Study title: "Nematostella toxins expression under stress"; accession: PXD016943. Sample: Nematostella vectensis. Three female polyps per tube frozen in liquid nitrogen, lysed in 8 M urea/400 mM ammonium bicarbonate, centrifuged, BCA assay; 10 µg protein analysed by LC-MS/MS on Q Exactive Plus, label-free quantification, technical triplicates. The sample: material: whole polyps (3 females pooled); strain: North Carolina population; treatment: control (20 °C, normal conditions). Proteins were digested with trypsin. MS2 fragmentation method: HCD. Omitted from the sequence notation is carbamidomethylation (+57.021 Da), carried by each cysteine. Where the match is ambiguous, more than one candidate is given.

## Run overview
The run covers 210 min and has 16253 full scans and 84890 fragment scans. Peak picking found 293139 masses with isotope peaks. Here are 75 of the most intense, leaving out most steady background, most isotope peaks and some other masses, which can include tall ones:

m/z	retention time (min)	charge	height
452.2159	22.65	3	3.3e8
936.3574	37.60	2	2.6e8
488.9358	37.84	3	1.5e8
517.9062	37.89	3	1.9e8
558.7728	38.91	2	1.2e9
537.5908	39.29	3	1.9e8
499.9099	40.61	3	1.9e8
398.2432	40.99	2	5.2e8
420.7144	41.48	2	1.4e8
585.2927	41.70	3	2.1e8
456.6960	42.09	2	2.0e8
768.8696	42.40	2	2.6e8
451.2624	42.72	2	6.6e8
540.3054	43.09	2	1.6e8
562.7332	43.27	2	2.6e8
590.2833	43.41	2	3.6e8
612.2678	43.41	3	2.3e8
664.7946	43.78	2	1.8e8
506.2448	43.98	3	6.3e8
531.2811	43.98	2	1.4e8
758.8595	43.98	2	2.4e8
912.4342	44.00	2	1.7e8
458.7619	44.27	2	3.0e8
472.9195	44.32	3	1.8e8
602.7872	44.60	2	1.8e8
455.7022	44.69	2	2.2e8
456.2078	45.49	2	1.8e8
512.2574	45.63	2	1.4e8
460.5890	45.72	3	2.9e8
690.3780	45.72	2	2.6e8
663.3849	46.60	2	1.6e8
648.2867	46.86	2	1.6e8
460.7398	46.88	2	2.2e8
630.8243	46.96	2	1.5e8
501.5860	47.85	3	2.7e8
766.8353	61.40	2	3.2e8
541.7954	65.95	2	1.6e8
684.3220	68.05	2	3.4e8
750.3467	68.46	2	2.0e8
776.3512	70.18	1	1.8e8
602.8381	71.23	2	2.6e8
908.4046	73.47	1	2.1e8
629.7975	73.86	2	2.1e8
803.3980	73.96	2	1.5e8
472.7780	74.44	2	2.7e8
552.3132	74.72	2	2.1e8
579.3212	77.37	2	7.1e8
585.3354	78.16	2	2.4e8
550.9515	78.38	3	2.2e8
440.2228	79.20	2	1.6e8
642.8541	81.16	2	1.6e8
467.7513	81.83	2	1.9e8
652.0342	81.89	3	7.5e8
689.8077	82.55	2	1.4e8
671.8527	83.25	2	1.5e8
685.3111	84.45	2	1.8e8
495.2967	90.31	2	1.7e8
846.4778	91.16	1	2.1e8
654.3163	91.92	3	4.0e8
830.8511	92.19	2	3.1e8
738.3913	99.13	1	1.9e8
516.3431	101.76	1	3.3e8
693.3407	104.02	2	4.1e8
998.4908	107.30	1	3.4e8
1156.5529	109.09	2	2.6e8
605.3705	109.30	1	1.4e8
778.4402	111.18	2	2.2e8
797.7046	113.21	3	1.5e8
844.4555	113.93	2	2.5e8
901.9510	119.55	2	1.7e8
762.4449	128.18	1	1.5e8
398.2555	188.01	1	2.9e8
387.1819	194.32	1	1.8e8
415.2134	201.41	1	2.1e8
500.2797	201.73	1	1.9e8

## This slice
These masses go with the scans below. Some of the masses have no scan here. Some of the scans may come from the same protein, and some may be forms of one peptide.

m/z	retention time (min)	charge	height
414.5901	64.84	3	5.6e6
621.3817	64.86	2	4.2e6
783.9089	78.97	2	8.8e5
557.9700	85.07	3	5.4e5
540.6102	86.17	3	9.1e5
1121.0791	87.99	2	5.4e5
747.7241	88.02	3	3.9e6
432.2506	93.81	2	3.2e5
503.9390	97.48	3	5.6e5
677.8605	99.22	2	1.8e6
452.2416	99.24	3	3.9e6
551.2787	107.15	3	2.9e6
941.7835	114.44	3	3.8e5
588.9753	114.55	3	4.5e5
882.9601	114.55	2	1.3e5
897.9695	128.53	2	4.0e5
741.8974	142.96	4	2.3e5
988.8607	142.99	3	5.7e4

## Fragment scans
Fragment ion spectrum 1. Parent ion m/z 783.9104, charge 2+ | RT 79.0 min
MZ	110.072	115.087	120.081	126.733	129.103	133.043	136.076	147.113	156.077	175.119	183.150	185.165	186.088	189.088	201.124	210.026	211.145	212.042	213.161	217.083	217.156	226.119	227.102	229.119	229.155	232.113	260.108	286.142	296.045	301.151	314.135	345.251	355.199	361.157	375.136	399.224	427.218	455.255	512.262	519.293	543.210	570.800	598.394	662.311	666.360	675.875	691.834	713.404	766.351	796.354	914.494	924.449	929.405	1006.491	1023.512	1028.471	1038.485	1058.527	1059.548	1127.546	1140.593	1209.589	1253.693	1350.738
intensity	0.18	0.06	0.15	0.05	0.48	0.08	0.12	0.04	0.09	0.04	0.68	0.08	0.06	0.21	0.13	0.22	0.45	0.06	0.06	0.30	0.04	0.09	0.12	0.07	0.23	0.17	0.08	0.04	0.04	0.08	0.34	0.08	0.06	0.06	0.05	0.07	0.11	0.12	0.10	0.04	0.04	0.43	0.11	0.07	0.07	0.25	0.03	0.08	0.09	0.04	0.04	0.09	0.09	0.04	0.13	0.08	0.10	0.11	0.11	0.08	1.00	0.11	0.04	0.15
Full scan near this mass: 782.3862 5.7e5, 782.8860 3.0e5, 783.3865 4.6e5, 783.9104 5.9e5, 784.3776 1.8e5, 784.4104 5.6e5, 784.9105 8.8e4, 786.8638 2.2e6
Call: SEPLPESNDGPVKVV
Estimated confidence: near certain
Explained peaks:
- y2 +VV, 217.156
- y3 +K, 345.251
- y6 +GPV, 598.394
- y9 +SND, 914.494
- y11 +PE, 1140.593
- y11++, 570.800
- y13 +PL, 1350.738
- y13++, 675.875
- b2 +SE, 217.083
- b3 +P, 314.135
- b4 +L, 427.218
- a2, 189.088
- a3, 286.142
- a4, 399.224
- internal-PESND, 543.210

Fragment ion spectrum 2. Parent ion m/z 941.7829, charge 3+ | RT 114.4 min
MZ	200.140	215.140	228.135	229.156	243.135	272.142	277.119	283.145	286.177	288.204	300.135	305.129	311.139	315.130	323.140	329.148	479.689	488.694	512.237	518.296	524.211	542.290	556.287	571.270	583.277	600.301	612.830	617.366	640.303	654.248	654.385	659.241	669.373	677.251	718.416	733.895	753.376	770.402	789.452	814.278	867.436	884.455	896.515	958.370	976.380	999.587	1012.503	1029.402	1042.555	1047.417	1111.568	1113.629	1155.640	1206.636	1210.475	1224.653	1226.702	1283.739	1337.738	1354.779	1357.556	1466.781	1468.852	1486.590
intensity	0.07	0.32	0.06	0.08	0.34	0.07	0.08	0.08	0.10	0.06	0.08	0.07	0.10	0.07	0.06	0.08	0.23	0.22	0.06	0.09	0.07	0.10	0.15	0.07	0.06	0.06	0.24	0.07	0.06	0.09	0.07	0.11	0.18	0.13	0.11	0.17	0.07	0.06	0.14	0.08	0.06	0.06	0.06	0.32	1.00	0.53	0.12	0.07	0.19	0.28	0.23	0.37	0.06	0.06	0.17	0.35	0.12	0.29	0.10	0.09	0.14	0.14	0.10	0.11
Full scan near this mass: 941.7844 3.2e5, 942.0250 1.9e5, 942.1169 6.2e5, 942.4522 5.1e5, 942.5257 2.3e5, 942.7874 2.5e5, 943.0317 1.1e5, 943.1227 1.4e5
Call: unidentified

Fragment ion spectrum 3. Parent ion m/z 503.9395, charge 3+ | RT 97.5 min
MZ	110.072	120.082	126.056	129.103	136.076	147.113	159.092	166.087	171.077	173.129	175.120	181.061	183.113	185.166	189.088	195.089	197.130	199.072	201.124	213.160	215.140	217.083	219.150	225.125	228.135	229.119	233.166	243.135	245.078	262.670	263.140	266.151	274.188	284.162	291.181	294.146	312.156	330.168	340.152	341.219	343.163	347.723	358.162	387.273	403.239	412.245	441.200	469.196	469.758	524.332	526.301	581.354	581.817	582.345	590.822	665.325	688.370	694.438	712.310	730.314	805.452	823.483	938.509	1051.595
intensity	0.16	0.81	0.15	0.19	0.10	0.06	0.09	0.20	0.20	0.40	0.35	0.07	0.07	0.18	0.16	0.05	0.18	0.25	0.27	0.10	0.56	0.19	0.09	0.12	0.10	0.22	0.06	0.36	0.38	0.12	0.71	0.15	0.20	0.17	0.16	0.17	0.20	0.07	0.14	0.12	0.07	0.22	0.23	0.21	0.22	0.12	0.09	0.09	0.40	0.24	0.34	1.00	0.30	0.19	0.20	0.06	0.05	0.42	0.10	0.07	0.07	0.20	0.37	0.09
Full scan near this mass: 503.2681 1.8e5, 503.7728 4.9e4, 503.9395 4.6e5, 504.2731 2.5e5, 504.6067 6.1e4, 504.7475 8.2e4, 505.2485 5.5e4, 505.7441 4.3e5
Call: ESIELDELGHIVR
Estimated confidence: near certain
Explained peaks:
- y1 +R, 175.120
- y2 +V, 274.188
- y3 +I, 387.273
- y4 +H, 524.332
- y4++, 262.670
- y5 +G, 581.354
- y5++, 291.181
- y6 +L, 694.438
- y6++, 347.723
- y7 +E, 823.483
- y7++, 412.245
- y8 +D, 938.509
- y8++, 469.758
- y9 +L, 1051.595
- y9++, 526.301
- y10++ +E, 590.822
- b2 +ES, 217.083
- b3 +I, 330.168
- y7-H2O++, 403.239
- y10-H2O++, 581.817
- b2-H2O, 199.072
- b3-H2O, 312.156
- b4-H2O, 441.200
- a2, 189.088
- internal-SI-CO, 173.129
- internal-SI-H2O, 183.113
- internal-IV-CO, 185.166
- internal-GH, 195.089
- internal-SI, 201.124
- internal-IV, 213.160
- internal-IE-CO, 215.140
- internal-IE-H2O, 225.125
- internal-LD, 229.119
- internal-IE, 243.135
- internal-DE, 245.078
- internal-ELD-H2O, 340.152
- internal-ELD, 358.162
- immonium H, 110.072

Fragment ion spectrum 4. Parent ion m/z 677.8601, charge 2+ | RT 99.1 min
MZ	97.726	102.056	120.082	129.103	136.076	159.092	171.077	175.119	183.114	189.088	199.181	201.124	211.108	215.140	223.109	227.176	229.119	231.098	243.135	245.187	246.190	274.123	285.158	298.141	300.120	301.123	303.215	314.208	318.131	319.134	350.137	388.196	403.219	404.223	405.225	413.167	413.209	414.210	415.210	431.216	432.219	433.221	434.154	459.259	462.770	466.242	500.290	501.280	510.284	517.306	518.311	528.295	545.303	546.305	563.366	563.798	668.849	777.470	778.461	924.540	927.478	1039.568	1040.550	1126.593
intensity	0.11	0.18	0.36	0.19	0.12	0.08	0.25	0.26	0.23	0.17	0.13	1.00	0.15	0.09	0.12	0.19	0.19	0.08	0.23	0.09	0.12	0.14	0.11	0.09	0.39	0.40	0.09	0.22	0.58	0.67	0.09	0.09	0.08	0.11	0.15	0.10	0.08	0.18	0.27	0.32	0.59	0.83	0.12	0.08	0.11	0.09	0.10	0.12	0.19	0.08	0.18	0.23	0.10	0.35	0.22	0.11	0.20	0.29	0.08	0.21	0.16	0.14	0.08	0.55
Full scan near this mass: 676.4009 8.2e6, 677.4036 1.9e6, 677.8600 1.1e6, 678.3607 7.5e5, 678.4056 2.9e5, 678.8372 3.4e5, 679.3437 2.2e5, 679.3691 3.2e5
Call: EVSDFVDFIKR
Estimated confidence: near certain
Explained peaks:
- y1 +R, 175.119
- y2 +K, 303.215
- y4 +FI, 563.366
- y6 +VD, 777.470
- y7 +F, 924.540
- y7++, 462.770
- y8 +D, 1039.568
- y9 +S, 1126.593
- y9++, 563.798
- b2 +EV, 229.119
- b2-H2O, 211.108
- b3-H2O, 298.141
- b4-H2O, 413.167
- a1, 102.056
- a2, 201.124
- parent-H2O++, 668.849
- internal-SDF, 350.137
- immonium F, 120.082

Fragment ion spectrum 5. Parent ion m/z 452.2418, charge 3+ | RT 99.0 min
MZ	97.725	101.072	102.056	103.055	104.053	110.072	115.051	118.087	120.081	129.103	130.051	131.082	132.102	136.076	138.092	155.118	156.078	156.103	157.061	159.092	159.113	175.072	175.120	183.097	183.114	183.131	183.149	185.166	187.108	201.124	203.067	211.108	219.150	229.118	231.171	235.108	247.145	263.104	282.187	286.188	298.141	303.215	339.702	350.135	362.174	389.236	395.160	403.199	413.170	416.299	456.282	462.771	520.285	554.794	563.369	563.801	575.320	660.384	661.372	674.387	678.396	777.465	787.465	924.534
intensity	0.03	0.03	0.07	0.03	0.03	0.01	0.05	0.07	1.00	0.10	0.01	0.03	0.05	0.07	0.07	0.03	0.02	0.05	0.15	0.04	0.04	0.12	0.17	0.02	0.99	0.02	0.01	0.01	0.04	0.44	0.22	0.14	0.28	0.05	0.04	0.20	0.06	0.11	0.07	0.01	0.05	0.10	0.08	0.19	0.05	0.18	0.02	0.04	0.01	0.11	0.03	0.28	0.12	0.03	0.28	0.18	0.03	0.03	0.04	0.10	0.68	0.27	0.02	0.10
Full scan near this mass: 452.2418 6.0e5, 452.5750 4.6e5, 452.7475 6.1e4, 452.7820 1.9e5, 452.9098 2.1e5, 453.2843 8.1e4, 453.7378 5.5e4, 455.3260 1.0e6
The same neutral mass as scan 4, in a different charge state and at about the same time. Shared peaks include that scan's b2, y1, y2, y4, y6, y7, y7++ and y9++.
Call: EVSDFVDFIKR
Estimated confidence: near certain
Explained peaks:
- y1 +R, 175.120
- y2 +K, 303.215
- y3 +I, 416.299
- y4 +F, 563.369
- y4++, 282.187
- y5 +D, 678.396
- y5++, 339.702
- y6 +V, 777.465
- y6++, 389.236
- y7 +F, 924.534
- y7++, 462.771
- y8++ +D, 520.285
- y9++ +S, 563.801
- b2 +EV, 229.118
- y2-NH3, 286.188
- y5-H2O, 660.384
- y5-NH3, 661.372
- y9-H2O++, 554.794
- b2-H2O, 211.108
- b3-H2O, 298.141
- b4-H2O, 413.170
- a1, 102.056
- a2, 201.124
- internal-VS-CO, 159.113
- internal-SD-CO, 175.072
- internal-VS, 187.108
- internal-SD, 203.067
- internal-FV-CO, 219.150
- internal-DF-CO, 235.108
- internal-FV, 247.145
- internal-DF, 263.104
- internal-SDF, 350.135
- internal-DFV, 362.174
- immonium F, 120.081

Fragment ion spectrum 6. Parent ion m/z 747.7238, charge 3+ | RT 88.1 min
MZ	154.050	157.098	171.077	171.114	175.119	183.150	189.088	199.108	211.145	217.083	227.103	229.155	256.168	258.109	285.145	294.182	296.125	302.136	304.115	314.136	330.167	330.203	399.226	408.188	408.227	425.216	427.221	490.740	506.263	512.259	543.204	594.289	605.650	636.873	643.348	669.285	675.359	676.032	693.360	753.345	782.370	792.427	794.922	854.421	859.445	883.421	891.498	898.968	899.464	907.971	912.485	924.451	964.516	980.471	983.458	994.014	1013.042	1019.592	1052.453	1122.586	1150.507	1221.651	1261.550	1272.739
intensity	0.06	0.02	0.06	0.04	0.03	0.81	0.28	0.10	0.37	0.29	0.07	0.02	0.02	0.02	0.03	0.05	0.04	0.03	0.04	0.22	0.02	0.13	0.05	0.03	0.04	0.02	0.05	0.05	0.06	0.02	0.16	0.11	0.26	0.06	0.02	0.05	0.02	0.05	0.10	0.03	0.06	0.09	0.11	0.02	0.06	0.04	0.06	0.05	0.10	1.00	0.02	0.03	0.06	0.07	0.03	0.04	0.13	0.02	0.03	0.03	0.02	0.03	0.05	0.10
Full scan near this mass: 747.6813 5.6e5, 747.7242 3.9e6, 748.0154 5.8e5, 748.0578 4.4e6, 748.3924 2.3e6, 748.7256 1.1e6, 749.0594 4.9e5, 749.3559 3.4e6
Against scan 1, the neutral mass is about 674.34 Da heavier. Shared peaks include scan 1's b2, b3 and b4. Moved by the same mass, divided by the ion's charge: that scan's y2 to 891.498 (y8 here), y3 to 1019.592 (y9 here), y6 to 1272.739 (y12 here), y11++ to 907.971 (y17++ here), y13++ to 1013.042 (y19++ here).
Call: SEPLPESNDGPVKVVVGENFK
Estimated confidence: near certain
Explained peaks:
- y2 +FK, 294.182
- y3 +N, 408.227
- y5 +GE, 594.289
- y6 +V, 693.360
- y7 +V, 792.427
- y8 +V, 891.498
- y9 +K, 1019.592
- y12 +GPV, 1272.739
- y12++, 636.873
- y15++ +SND, 794.922
- y16++ +E, 859.445
- y17++ +P, 907.971
- y18++ +L, 964.516
- y18+++, 643.348
- y19++ +P, 1013.042
- b2 +SE, 217.083
- b3 +P, 314.136
- b4 +L, 427.221
- y17-H2O++, 898.968
- y17-NH3++, 899.464
- b3-H2O, 296.125
- b5-H2O, 506.263
- a2, 189.088
- a4, 399.226
- internal-VG, 157.098
- internal-PL-CO, 183.150
- internal-EP-CO, 199.108
- internal-PL, 211.145
- internal-EP, 227.103
- internal-VVG, 256.168
- internal-PESND, 543.204

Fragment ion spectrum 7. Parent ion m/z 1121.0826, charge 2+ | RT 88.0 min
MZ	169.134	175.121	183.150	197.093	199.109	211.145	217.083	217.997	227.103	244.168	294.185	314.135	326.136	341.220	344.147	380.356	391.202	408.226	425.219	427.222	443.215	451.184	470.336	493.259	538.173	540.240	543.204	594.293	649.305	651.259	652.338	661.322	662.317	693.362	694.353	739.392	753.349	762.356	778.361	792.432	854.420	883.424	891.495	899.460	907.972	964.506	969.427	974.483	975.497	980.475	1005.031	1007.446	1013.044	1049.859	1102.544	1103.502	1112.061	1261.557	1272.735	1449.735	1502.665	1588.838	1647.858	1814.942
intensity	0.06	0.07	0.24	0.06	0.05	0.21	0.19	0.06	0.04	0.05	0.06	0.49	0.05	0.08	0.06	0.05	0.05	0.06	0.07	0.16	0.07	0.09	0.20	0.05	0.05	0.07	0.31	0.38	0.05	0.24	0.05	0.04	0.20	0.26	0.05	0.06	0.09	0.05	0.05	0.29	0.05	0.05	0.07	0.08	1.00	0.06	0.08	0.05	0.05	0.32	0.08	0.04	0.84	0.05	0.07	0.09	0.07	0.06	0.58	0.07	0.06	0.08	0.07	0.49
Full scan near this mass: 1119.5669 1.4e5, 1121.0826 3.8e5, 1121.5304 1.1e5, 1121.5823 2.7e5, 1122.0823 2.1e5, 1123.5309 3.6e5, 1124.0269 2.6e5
The same neutral mass as scan 6, at another charge and at about the same time. Recurring here: scan 6's y5, y6, y7, y8, y12, y17++, y18++ and y19++.
Call: SEPLPESNDGPVKVVVGENFK
Estimated confidence: near certain
Explained peaks:
- y2 +FK, 294.185
- y3 +N, 408.226
- y5 +GE, 594.293
- y6 +V, 693.362
- y7 +V, 792.432
- y8 +V, 891.495
- y12, 1272.735
- y15 +SND, 1588.838
- y17 +PE, 1814.942
- y17++, 907.972
- y18++ +L, 964.506
- y19++ +P, 1013.044
- b2 +SE, 217.083
- b3 +P, 314.135
- b4 +L, 427.222
- b9, 969.427
- b14, 1449.735
- b16 +VV, 1647.858
- b19++ +GEN, 974.483
- y3-NH3, 391.202
- y17-NH3++, 899.460
- parent-H2O++, 1112.061
- internal-PL-CO, 183.150
- internal-EP-CO, 199.109
- internal-PL, 211.145
- internal-EP, 227.103
- internal-PESND, 543.204

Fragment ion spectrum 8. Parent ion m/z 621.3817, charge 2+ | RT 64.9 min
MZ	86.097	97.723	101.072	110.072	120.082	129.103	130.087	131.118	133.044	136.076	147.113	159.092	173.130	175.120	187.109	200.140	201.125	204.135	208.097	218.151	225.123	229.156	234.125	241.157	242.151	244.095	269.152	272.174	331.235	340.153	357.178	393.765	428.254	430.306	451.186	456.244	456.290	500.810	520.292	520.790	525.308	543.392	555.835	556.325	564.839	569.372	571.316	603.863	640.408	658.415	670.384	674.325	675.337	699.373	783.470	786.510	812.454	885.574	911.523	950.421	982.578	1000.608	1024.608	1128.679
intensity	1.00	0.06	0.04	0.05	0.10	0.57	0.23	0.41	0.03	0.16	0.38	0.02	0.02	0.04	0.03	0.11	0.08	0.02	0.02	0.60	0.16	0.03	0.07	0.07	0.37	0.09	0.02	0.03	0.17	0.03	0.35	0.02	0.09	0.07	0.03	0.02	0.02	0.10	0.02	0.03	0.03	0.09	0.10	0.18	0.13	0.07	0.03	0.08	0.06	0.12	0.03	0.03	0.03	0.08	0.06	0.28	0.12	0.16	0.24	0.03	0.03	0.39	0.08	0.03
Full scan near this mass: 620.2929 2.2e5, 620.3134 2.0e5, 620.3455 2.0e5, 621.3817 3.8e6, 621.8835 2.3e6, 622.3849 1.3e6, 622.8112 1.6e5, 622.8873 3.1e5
Call: LQDVKDIVIAK
Estimated confidence: near certain
Explained peaks:
- y1 +K, 147.113
- y2 +A, 218.151
- y3 +I, 331.235
- y4 +V, 430.306
- y5 +I, 543.392
- y6 +D, 658.415
- y7 +K, 786.510
- y8 +V, 885.574
- y9 +D, 1000.608
- y9++, 500.810
- y10++ +Q, 564.839
- b2 +LQ, 242.151
- b3 +D, 357.178
- b4 +V, 456.244
- b6 +KD, 699.373
- b7 +I, 812.454
- b8 +V, 911.523
- b9 +I, 1024.608
- y1-H2O, 129.103
- y1-NH3, 130.087
- y2-H2O, 200.140
- y2-NH3, 201.125
- y6-H2O, 640.408
- y10-H2O++, 555.835
- y10-NH3++, 556.325
- b2-NH3, 225.123
- b3-NH3, 340.153
- a4, 428.254
- internal-QD, 244.095
- immonium L/I, 86.097
- immonium Q, 101.072

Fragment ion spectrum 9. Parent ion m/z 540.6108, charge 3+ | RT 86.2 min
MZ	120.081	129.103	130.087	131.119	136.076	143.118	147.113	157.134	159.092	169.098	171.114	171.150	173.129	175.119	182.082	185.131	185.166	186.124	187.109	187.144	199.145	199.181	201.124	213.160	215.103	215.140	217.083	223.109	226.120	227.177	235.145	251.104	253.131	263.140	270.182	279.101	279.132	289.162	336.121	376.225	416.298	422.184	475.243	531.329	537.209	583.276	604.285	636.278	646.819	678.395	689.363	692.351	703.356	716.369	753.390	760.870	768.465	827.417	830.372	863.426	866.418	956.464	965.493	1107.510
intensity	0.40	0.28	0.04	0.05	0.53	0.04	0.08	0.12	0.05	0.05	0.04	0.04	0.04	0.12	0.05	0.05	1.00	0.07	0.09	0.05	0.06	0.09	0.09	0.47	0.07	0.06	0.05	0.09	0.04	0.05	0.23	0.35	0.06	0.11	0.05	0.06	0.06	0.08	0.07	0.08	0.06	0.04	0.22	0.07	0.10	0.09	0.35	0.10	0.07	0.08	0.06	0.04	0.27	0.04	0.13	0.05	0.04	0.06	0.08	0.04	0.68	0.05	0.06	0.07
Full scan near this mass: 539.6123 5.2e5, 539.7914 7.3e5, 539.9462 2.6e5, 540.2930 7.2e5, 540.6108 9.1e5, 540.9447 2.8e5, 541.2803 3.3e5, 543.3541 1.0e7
Call: VDIGKDEFGDFHLK
Estimated confidence: very likely
Explained peaks:
- y1 +K, 147.113
- y6, 716.369
- y7 +F, 863.426
- y9 +DE, 1107.510
- y11++ +GK, 646.819
- y12++ +I, 703.356
- y13++ +D, 760.870
- b2 +VD, 215.103
- y1-H2O, 129.103
- y1-NH3, 130.087
- a2, 187.109
- immonium F, 120.081

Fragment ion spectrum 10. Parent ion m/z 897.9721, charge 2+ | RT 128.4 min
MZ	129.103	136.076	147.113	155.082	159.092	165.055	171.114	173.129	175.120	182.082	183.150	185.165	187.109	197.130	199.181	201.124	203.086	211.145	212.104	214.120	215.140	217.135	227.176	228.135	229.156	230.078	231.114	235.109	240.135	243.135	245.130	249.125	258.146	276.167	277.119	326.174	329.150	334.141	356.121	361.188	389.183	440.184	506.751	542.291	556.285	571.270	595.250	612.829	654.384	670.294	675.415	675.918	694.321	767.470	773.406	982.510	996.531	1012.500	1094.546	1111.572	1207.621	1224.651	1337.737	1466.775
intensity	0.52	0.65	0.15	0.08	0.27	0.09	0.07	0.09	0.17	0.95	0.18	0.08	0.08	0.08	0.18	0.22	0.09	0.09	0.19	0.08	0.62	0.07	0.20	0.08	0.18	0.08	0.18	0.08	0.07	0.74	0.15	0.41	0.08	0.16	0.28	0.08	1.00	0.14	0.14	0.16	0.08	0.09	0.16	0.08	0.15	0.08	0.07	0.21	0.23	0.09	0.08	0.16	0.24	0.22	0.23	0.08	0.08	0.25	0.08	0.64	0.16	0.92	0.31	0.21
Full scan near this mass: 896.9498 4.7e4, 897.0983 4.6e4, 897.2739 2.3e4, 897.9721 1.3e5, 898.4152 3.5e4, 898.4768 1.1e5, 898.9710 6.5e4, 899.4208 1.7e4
Call: EIVNDPTKDVLIEFY
Estimated confidence: near certain
Explained peaks:
- y1 +Y, 182.082
- y2 +F, 329.150
- b2 +EI, 243.135
- b5 +VND, 571.270
- b9, 1012.500
- b9++, 506.751
- b10 +V, 1111.572
- b10++, 556.285
- b11 +L, 1224.651
- b11++, 612.829
- b12 +I, 1337.737
- b13 +E, 1466.775
- y3-H2O, 440.184
- b10-NH3, 1094.546
- b11-NH3, 1207.621
- a2, 215.140
- internal-LI-CO, 199.181
- internal-VN, 214.120
- internal-LI, 227.176
- internal-ND, 230.078
- internal-EF-CO, 249.125
- internal-EF, 277.119
- internal-PTKDVL, 654.384
- immonium Y, 136.076

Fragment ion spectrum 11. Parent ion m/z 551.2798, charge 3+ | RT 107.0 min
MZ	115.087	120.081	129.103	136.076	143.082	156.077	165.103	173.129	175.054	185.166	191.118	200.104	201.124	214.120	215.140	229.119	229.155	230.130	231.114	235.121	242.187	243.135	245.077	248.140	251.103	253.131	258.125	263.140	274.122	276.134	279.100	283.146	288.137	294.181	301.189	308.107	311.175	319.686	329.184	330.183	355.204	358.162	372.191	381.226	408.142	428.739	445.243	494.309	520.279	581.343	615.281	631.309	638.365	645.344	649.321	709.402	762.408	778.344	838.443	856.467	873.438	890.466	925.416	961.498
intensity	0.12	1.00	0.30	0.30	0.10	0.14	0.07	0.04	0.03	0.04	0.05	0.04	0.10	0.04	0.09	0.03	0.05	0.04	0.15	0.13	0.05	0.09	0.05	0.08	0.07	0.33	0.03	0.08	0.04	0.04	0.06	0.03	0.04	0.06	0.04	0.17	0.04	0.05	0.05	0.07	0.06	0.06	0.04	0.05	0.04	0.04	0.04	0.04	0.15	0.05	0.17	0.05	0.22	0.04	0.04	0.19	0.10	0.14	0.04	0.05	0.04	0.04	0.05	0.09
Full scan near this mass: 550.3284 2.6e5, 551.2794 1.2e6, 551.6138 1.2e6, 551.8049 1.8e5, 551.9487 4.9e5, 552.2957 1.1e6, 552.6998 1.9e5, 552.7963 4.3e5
Call: QFLEDYFAGSLKPH
Estimated confidence: near certain
Explained peaks:
- y1 +H, 156.077
- y2 +P, 253.131
- y3 +K, 381.226
- y3++, 191.118
- y4 +L, 494.309
- y5 +S, 581.343
- y6 +G, 638.365
- y6++, 319.686
- y7 +A, 709.402
- y7++, 355.204
- y8 +F, 856.467
- y8++, 428.739
- b2 +QF, 276.134
- y2-H2O, 235.121
- y6-NH3++, 311.175
- b2-H2O, 258.125
- b3-NH3, 372.191
- b5-H2O, 615.281
- b6-H2O, 778.344
- b7-H2O, 925.416
- a2, 248.140
- internal-SL-CO, 173.129
- internal-SL, 201.124
- internal-LE-CO, 215.140
- internal-LK, 242.187
- internal-LE, 243.135
- internal-ED, 245.077
- internal-DY-CO, 251.103
- internal-DY, 279.100
- internal-AGSL, 329.184
- internal-LED, 358.162
- internal-EDY, 408.142
- immonium F, 120.081
- immonium Y, 136.076

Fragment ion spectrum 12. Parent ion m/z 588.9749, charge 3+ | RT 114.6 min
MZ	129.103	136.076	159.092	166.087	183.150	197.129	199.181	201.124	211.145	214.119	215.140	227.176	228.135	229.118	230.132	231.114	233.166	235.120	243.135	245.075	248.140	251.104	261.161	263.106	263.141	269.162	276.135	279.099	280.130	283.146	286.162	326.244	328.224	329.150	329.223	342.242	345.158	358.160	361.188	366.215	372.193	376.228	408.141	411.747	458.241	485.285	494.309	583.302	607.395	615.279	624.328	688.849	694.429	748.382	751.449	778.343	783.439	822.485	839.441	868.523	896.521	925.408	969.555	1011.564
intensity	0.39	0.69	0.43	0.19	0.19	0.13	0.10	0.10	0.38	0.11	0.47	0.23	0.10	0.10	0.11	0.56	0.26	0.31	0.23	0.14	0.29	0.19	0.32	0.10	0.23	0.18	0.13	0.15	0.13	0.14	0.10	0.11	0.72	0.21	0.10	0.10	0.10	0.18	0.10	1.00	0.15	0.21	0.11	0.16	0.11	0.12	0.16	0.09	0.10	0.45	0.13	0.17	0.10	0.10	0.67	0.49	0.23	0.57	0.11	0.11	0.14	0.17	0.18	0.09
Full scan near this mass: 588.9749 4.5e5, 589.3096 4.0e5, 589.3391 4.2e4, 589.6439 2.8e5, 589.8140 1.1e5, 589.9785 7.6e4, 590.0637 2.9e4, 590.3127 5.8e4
Relative to scan 11, the neutral mass is about 113.09 Da heavier. Shared peaks include scan 11's b2. Shifted by that mass: that scan's y1 to 269.162 (y2 here), y2 to 366.215 (y3 here), y3 to 494.309 (y4 here), y4 to 607.395 (y5 here), y5 to 694.429 (y6 here).
Call: QFLEDYFAGSLKPHI
Estimated confidence: near certain
Explained peaks:
- y2 +HI, 269.162
- y3 +P, 366.215
- y4 +K, 494.309
- y5 +L, 607.395
- y6 +S, 694.429
- y7 +G, 751.449
- y7++, 376.228
- y8 +A, 822.485
- y8++, 411.747
- y9 +F, 969.555
- y9++, 485.285
- y11++ +DY, 624.328
- y12++ +E, 688.849
- b2 +QF, 276.135
- b3-NH3, 372.193
- b5-H2O, 615.279
- b6-H2O, 778.343
- b7-H2O, 925.408
- a2, 248.140
- parent-NH3+++, 583.302
- internal-SL, 201.124
- internal-LE-CO, 215.140
- internal-FL-CO, 233.166
- internal-PH, 235.120
- internal-LE, 243.135
- internal-DY-CO, 251.104
- internal-FL, 261.161
- internal-DY, 279.099
- internal-LED, 358.160
- internal-EDY, 408.141
- immonium Y, 136.076

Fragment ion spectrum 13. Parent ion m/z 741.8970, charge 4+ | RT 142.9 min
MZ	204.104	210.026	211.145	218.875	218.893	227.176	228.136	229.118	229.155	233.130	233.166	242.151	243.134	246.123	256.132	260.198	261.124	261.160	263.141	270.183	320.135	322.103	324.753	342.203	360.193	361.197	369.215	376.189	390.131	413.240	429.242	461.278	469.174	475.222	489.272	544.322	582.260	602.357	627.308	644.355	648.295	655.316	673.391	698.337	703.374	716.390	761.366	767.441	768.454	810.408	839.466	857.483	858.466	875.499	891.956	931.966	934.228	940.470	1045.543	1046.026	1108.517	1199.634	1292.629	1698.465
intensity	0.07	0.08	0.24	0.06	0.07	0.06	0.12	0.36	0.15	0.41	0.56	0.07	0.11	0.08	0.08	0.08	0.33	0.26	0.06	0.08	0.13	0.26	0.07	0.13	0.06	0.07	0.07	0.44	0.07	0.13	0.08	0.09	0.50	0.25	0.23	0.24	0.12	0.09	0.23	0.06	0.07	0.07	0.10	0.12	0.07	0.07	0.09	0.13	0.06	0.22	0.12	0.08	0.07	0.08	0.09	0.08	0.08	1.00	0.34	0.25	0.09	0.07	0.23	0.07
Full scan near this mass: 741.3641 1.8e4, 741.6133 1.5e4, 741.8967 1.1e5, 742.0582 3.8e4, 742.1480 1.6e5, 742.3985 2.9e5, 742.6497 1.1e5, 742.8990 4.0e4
Call: LFN[+0.9840]LLATTPIPYVDIGKDEFGDFHLK
Estimated confidence: very likely
Explained peaks:
- y2 +LK, 260.198
- y4 +FH, 544.322
- y11, 1292.629
- y14++ +VDI, 810.408
- y16++ +PY, 940.470
- y16+++, 627.308
- y18++ +PI, 1045.543
- b2 +LF, 261.160
- b3 +N[+0.9840], 376.189
- b4 +L, 489.272
- b5 +L, 602.357
- b6 +A, 673.391
- b8 +TT, 875.499
- y16-NH3++, 931.966
- b8-H2O, 857.483
- b8-NH3, 858.466
- a2, 233.166
- a4, 461.278
- internal-PI, 211.145
- internal-LL, 227.176
- internal-N[+0.9840]L, 229.118
- internal-PY-CO, 233.130
- internal-PY, 261.124
- internal-YV, 263.141
- internal-N[+0.9840]LL, 342.203
- internal-PYV, 360.193
- internal-N[+0.9840]LLA, 413.240
- internal-PYVD, 475.222

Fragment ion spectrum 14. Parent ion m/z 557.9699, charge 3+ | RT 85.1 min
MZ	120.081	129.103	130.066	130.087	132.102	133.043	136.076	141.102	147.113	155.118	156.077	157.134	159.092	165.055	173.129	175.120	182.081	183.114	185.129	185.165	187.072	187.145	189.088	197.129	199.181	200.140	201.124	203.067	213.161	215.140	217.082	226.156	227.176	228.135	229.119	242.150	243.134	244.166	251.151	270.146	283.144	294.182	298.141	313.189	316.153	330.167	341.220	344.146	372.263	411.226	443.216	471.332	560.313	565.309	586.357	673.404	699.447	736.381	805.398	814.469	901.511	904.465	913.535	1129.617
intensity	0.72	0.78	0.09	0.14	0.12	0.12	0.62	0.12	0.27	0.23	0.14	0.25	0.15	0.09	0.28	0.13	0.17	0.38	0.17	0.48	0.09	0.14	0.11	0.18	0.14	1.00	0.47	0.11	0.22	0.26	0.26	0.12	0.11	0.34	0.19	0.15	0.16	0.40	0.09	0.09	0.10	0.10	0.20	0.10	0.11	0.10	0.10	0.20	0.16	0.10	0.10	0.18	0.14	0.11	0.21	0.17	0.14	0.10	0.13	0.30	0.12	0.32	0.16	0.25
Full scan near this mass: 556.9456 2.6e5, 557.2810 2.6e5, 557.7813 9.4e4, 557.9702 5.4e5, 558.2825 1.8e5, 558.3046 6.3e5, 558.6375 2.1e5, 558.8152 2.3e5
Call: NLDSISEVDLDVKPK
Estimated confidence: near certain
Explained peaks:
- y1 +K, 147.113
- y2 +P, 244.166
- y3 +K, 372.263
- y4 +V, 471.332
- y5 +D, 586.357
- y6 +L, 699.447
- y7 +D, 814.469
- y8 +V, 913.535
- y10 +SE, 1129.617
- y10++, 565.309
- b2 +NL, 228.135
- y1-H2O, 129.103
- y1-NH3, 130.087
- y2-H2O, 226.156
- y6-H2O++, 341.220
- a2, 200.140
- internal-LDS-H2O, 298.141
- internal-LDS, 316.153
- internal-ISE, 330.167
- internal-EVD, 344.146
- internal-VDLD, 443.216

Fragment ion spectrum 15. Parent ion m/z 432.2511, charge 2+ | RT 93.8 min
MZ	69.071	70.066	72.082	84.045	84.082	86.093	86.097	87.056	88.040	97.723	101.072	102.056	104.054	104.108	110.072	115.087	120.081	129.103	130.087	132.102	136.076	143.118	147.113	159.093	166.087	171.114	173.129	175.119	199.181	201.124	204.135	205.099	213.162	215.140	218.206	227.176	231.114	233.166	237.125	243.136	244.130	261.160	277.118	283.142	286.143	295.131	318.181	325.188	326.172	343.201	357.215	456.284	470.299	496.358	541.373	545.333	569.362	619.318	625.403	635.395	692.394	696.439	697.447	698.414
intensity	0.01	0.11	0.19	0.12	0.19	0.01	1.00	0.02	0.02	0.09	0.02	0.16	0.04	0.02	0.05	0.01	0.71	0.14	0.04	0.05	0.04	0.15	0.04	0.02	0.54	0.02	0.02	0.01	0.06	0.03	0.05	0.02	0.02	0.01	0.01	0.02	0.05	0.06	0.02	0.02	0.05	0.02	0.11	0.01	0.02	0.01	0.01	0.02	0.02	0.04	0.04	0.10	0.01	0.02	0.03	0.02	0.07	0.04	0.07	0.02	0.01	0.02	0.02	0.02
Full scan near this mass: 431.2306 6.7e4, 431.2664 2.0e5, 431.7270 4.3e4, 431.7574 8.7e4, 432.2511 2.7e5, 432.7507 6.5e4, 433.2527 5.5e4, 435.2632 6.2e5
Call: KDVLIEF
Estimated confidence: very likely
Explained peaks:
- y1 +F, 166.087
- y2 +E, 295.131
- b2 +KD, 244.130
- b3 +V, 343.201
- b4 +L, 456.284
- b5 +I, 569.362
- b6 +E, 698.414
- y2-H2O, 277.118
- b3-H2O, 325.188
- b3-NH3, 326.172
- a5, 541.373
- internal-LI-CO, 199.181
- internal-VL, 213.162
- internal-IE-CO, 215.140
- internal-LI, 227.176
- internal-IE, 243.136
- immonium V, 72.082
- immonium E-H2O, 84.045
- immonium K-NH3, 84.082
- immonium L/I, 86.097
- immonium D, 88.040
- immonium E, 102.056
- immonium F, 120.081

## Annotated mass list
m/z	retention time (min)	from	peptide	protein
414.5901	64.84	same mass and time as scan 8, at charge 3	LQDVKDIVIAK	Protein disulfide-isomerase (A7SXD7)
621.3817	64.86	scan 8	LQDVKDIVIAK	Protein disulfide-isomerase (A7SXD7)
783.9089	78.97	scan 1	SEPLPESNDGPVKVV	Protein disulfide-isomerase (A7SXD7)
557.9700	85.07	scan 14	NLDSISEVDLDVKPK	Gamma-butyrobetaine dioxygenase (A7S7D2)
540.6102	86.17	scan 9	VDIGKDEFGDFHLK	Gamma-butyrobetaine dioxygenase (A7S7D2)
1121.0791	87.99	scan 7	SEPLPESNDGPVKVVVGENFK	Protein disulfide-isomerase (A7SXD7)
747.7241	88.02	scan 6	SEPLPESNDGPVKVVVGENFK	Protein disulfide-isomerase (A7SXD7)
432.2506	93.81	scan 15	KDVLIEF	Protein disulfide-isomerase (A7SXD7)
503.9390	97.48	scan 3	ESIELDELGHIVR	Gamma-butyrobetaine dioxygenase (A7S7D2)
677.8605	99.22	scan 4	EVSDFVDFIKR	Protein disulfide-isomerase (A7SXD7)
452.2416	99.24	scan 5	EVSDFVDFIKR	Protein disulfide-isomerase (A7SXD7)
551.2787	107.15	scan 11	QFLEDYFAGSLKPH	Protein disulfide-isomerase (A7SXD7)
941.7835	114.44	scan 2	unknown	-
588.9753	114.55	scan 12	QFLEDYFAGSLKPHI	Protein disulfide-isomerase (A7SXD7)
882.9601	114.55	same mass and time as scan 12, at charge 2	QFLEDYFAGSLKPHI	Protein disulfide-isomerase (A7SXD7)
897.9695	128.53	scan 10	EIVNDPTKDVLIEFY	Protein disulfide-isomerase (A7SXD7)
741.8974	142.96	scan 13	LFN[+0.9840]LLATTPIPYVDIGKDEFGDFHLK	Gamma-butyrobetaine dioxygenase (A7S7D2)
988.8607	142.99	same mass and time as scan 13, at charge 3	LFN[+0.9840]LLATTPIPYVDIGKDEFGDFHLK	Gamma-butyrobetaine dioxygenase (A7S7D2)

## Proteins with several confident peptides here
- Scans 1, 4, 5, 6, 7, 8, 10, 11, 12 and 15: 8 peptides of Protein disulfide-isomerase (NEMVEDRAFT_v1g218982, A7SXD7). These scans cover residues 336-350, 352-387, 408-418 and 457-467 of its 487 residues.
- Scans 3, 9, 13 and 14: 4 peptides of Gamma-butyrobetaine dioxygenase (NEMVEDRAFT_v1g243354, A7S7D2). These scans cover residues 85-99, 290-315 and 319-331 of its 432 residues.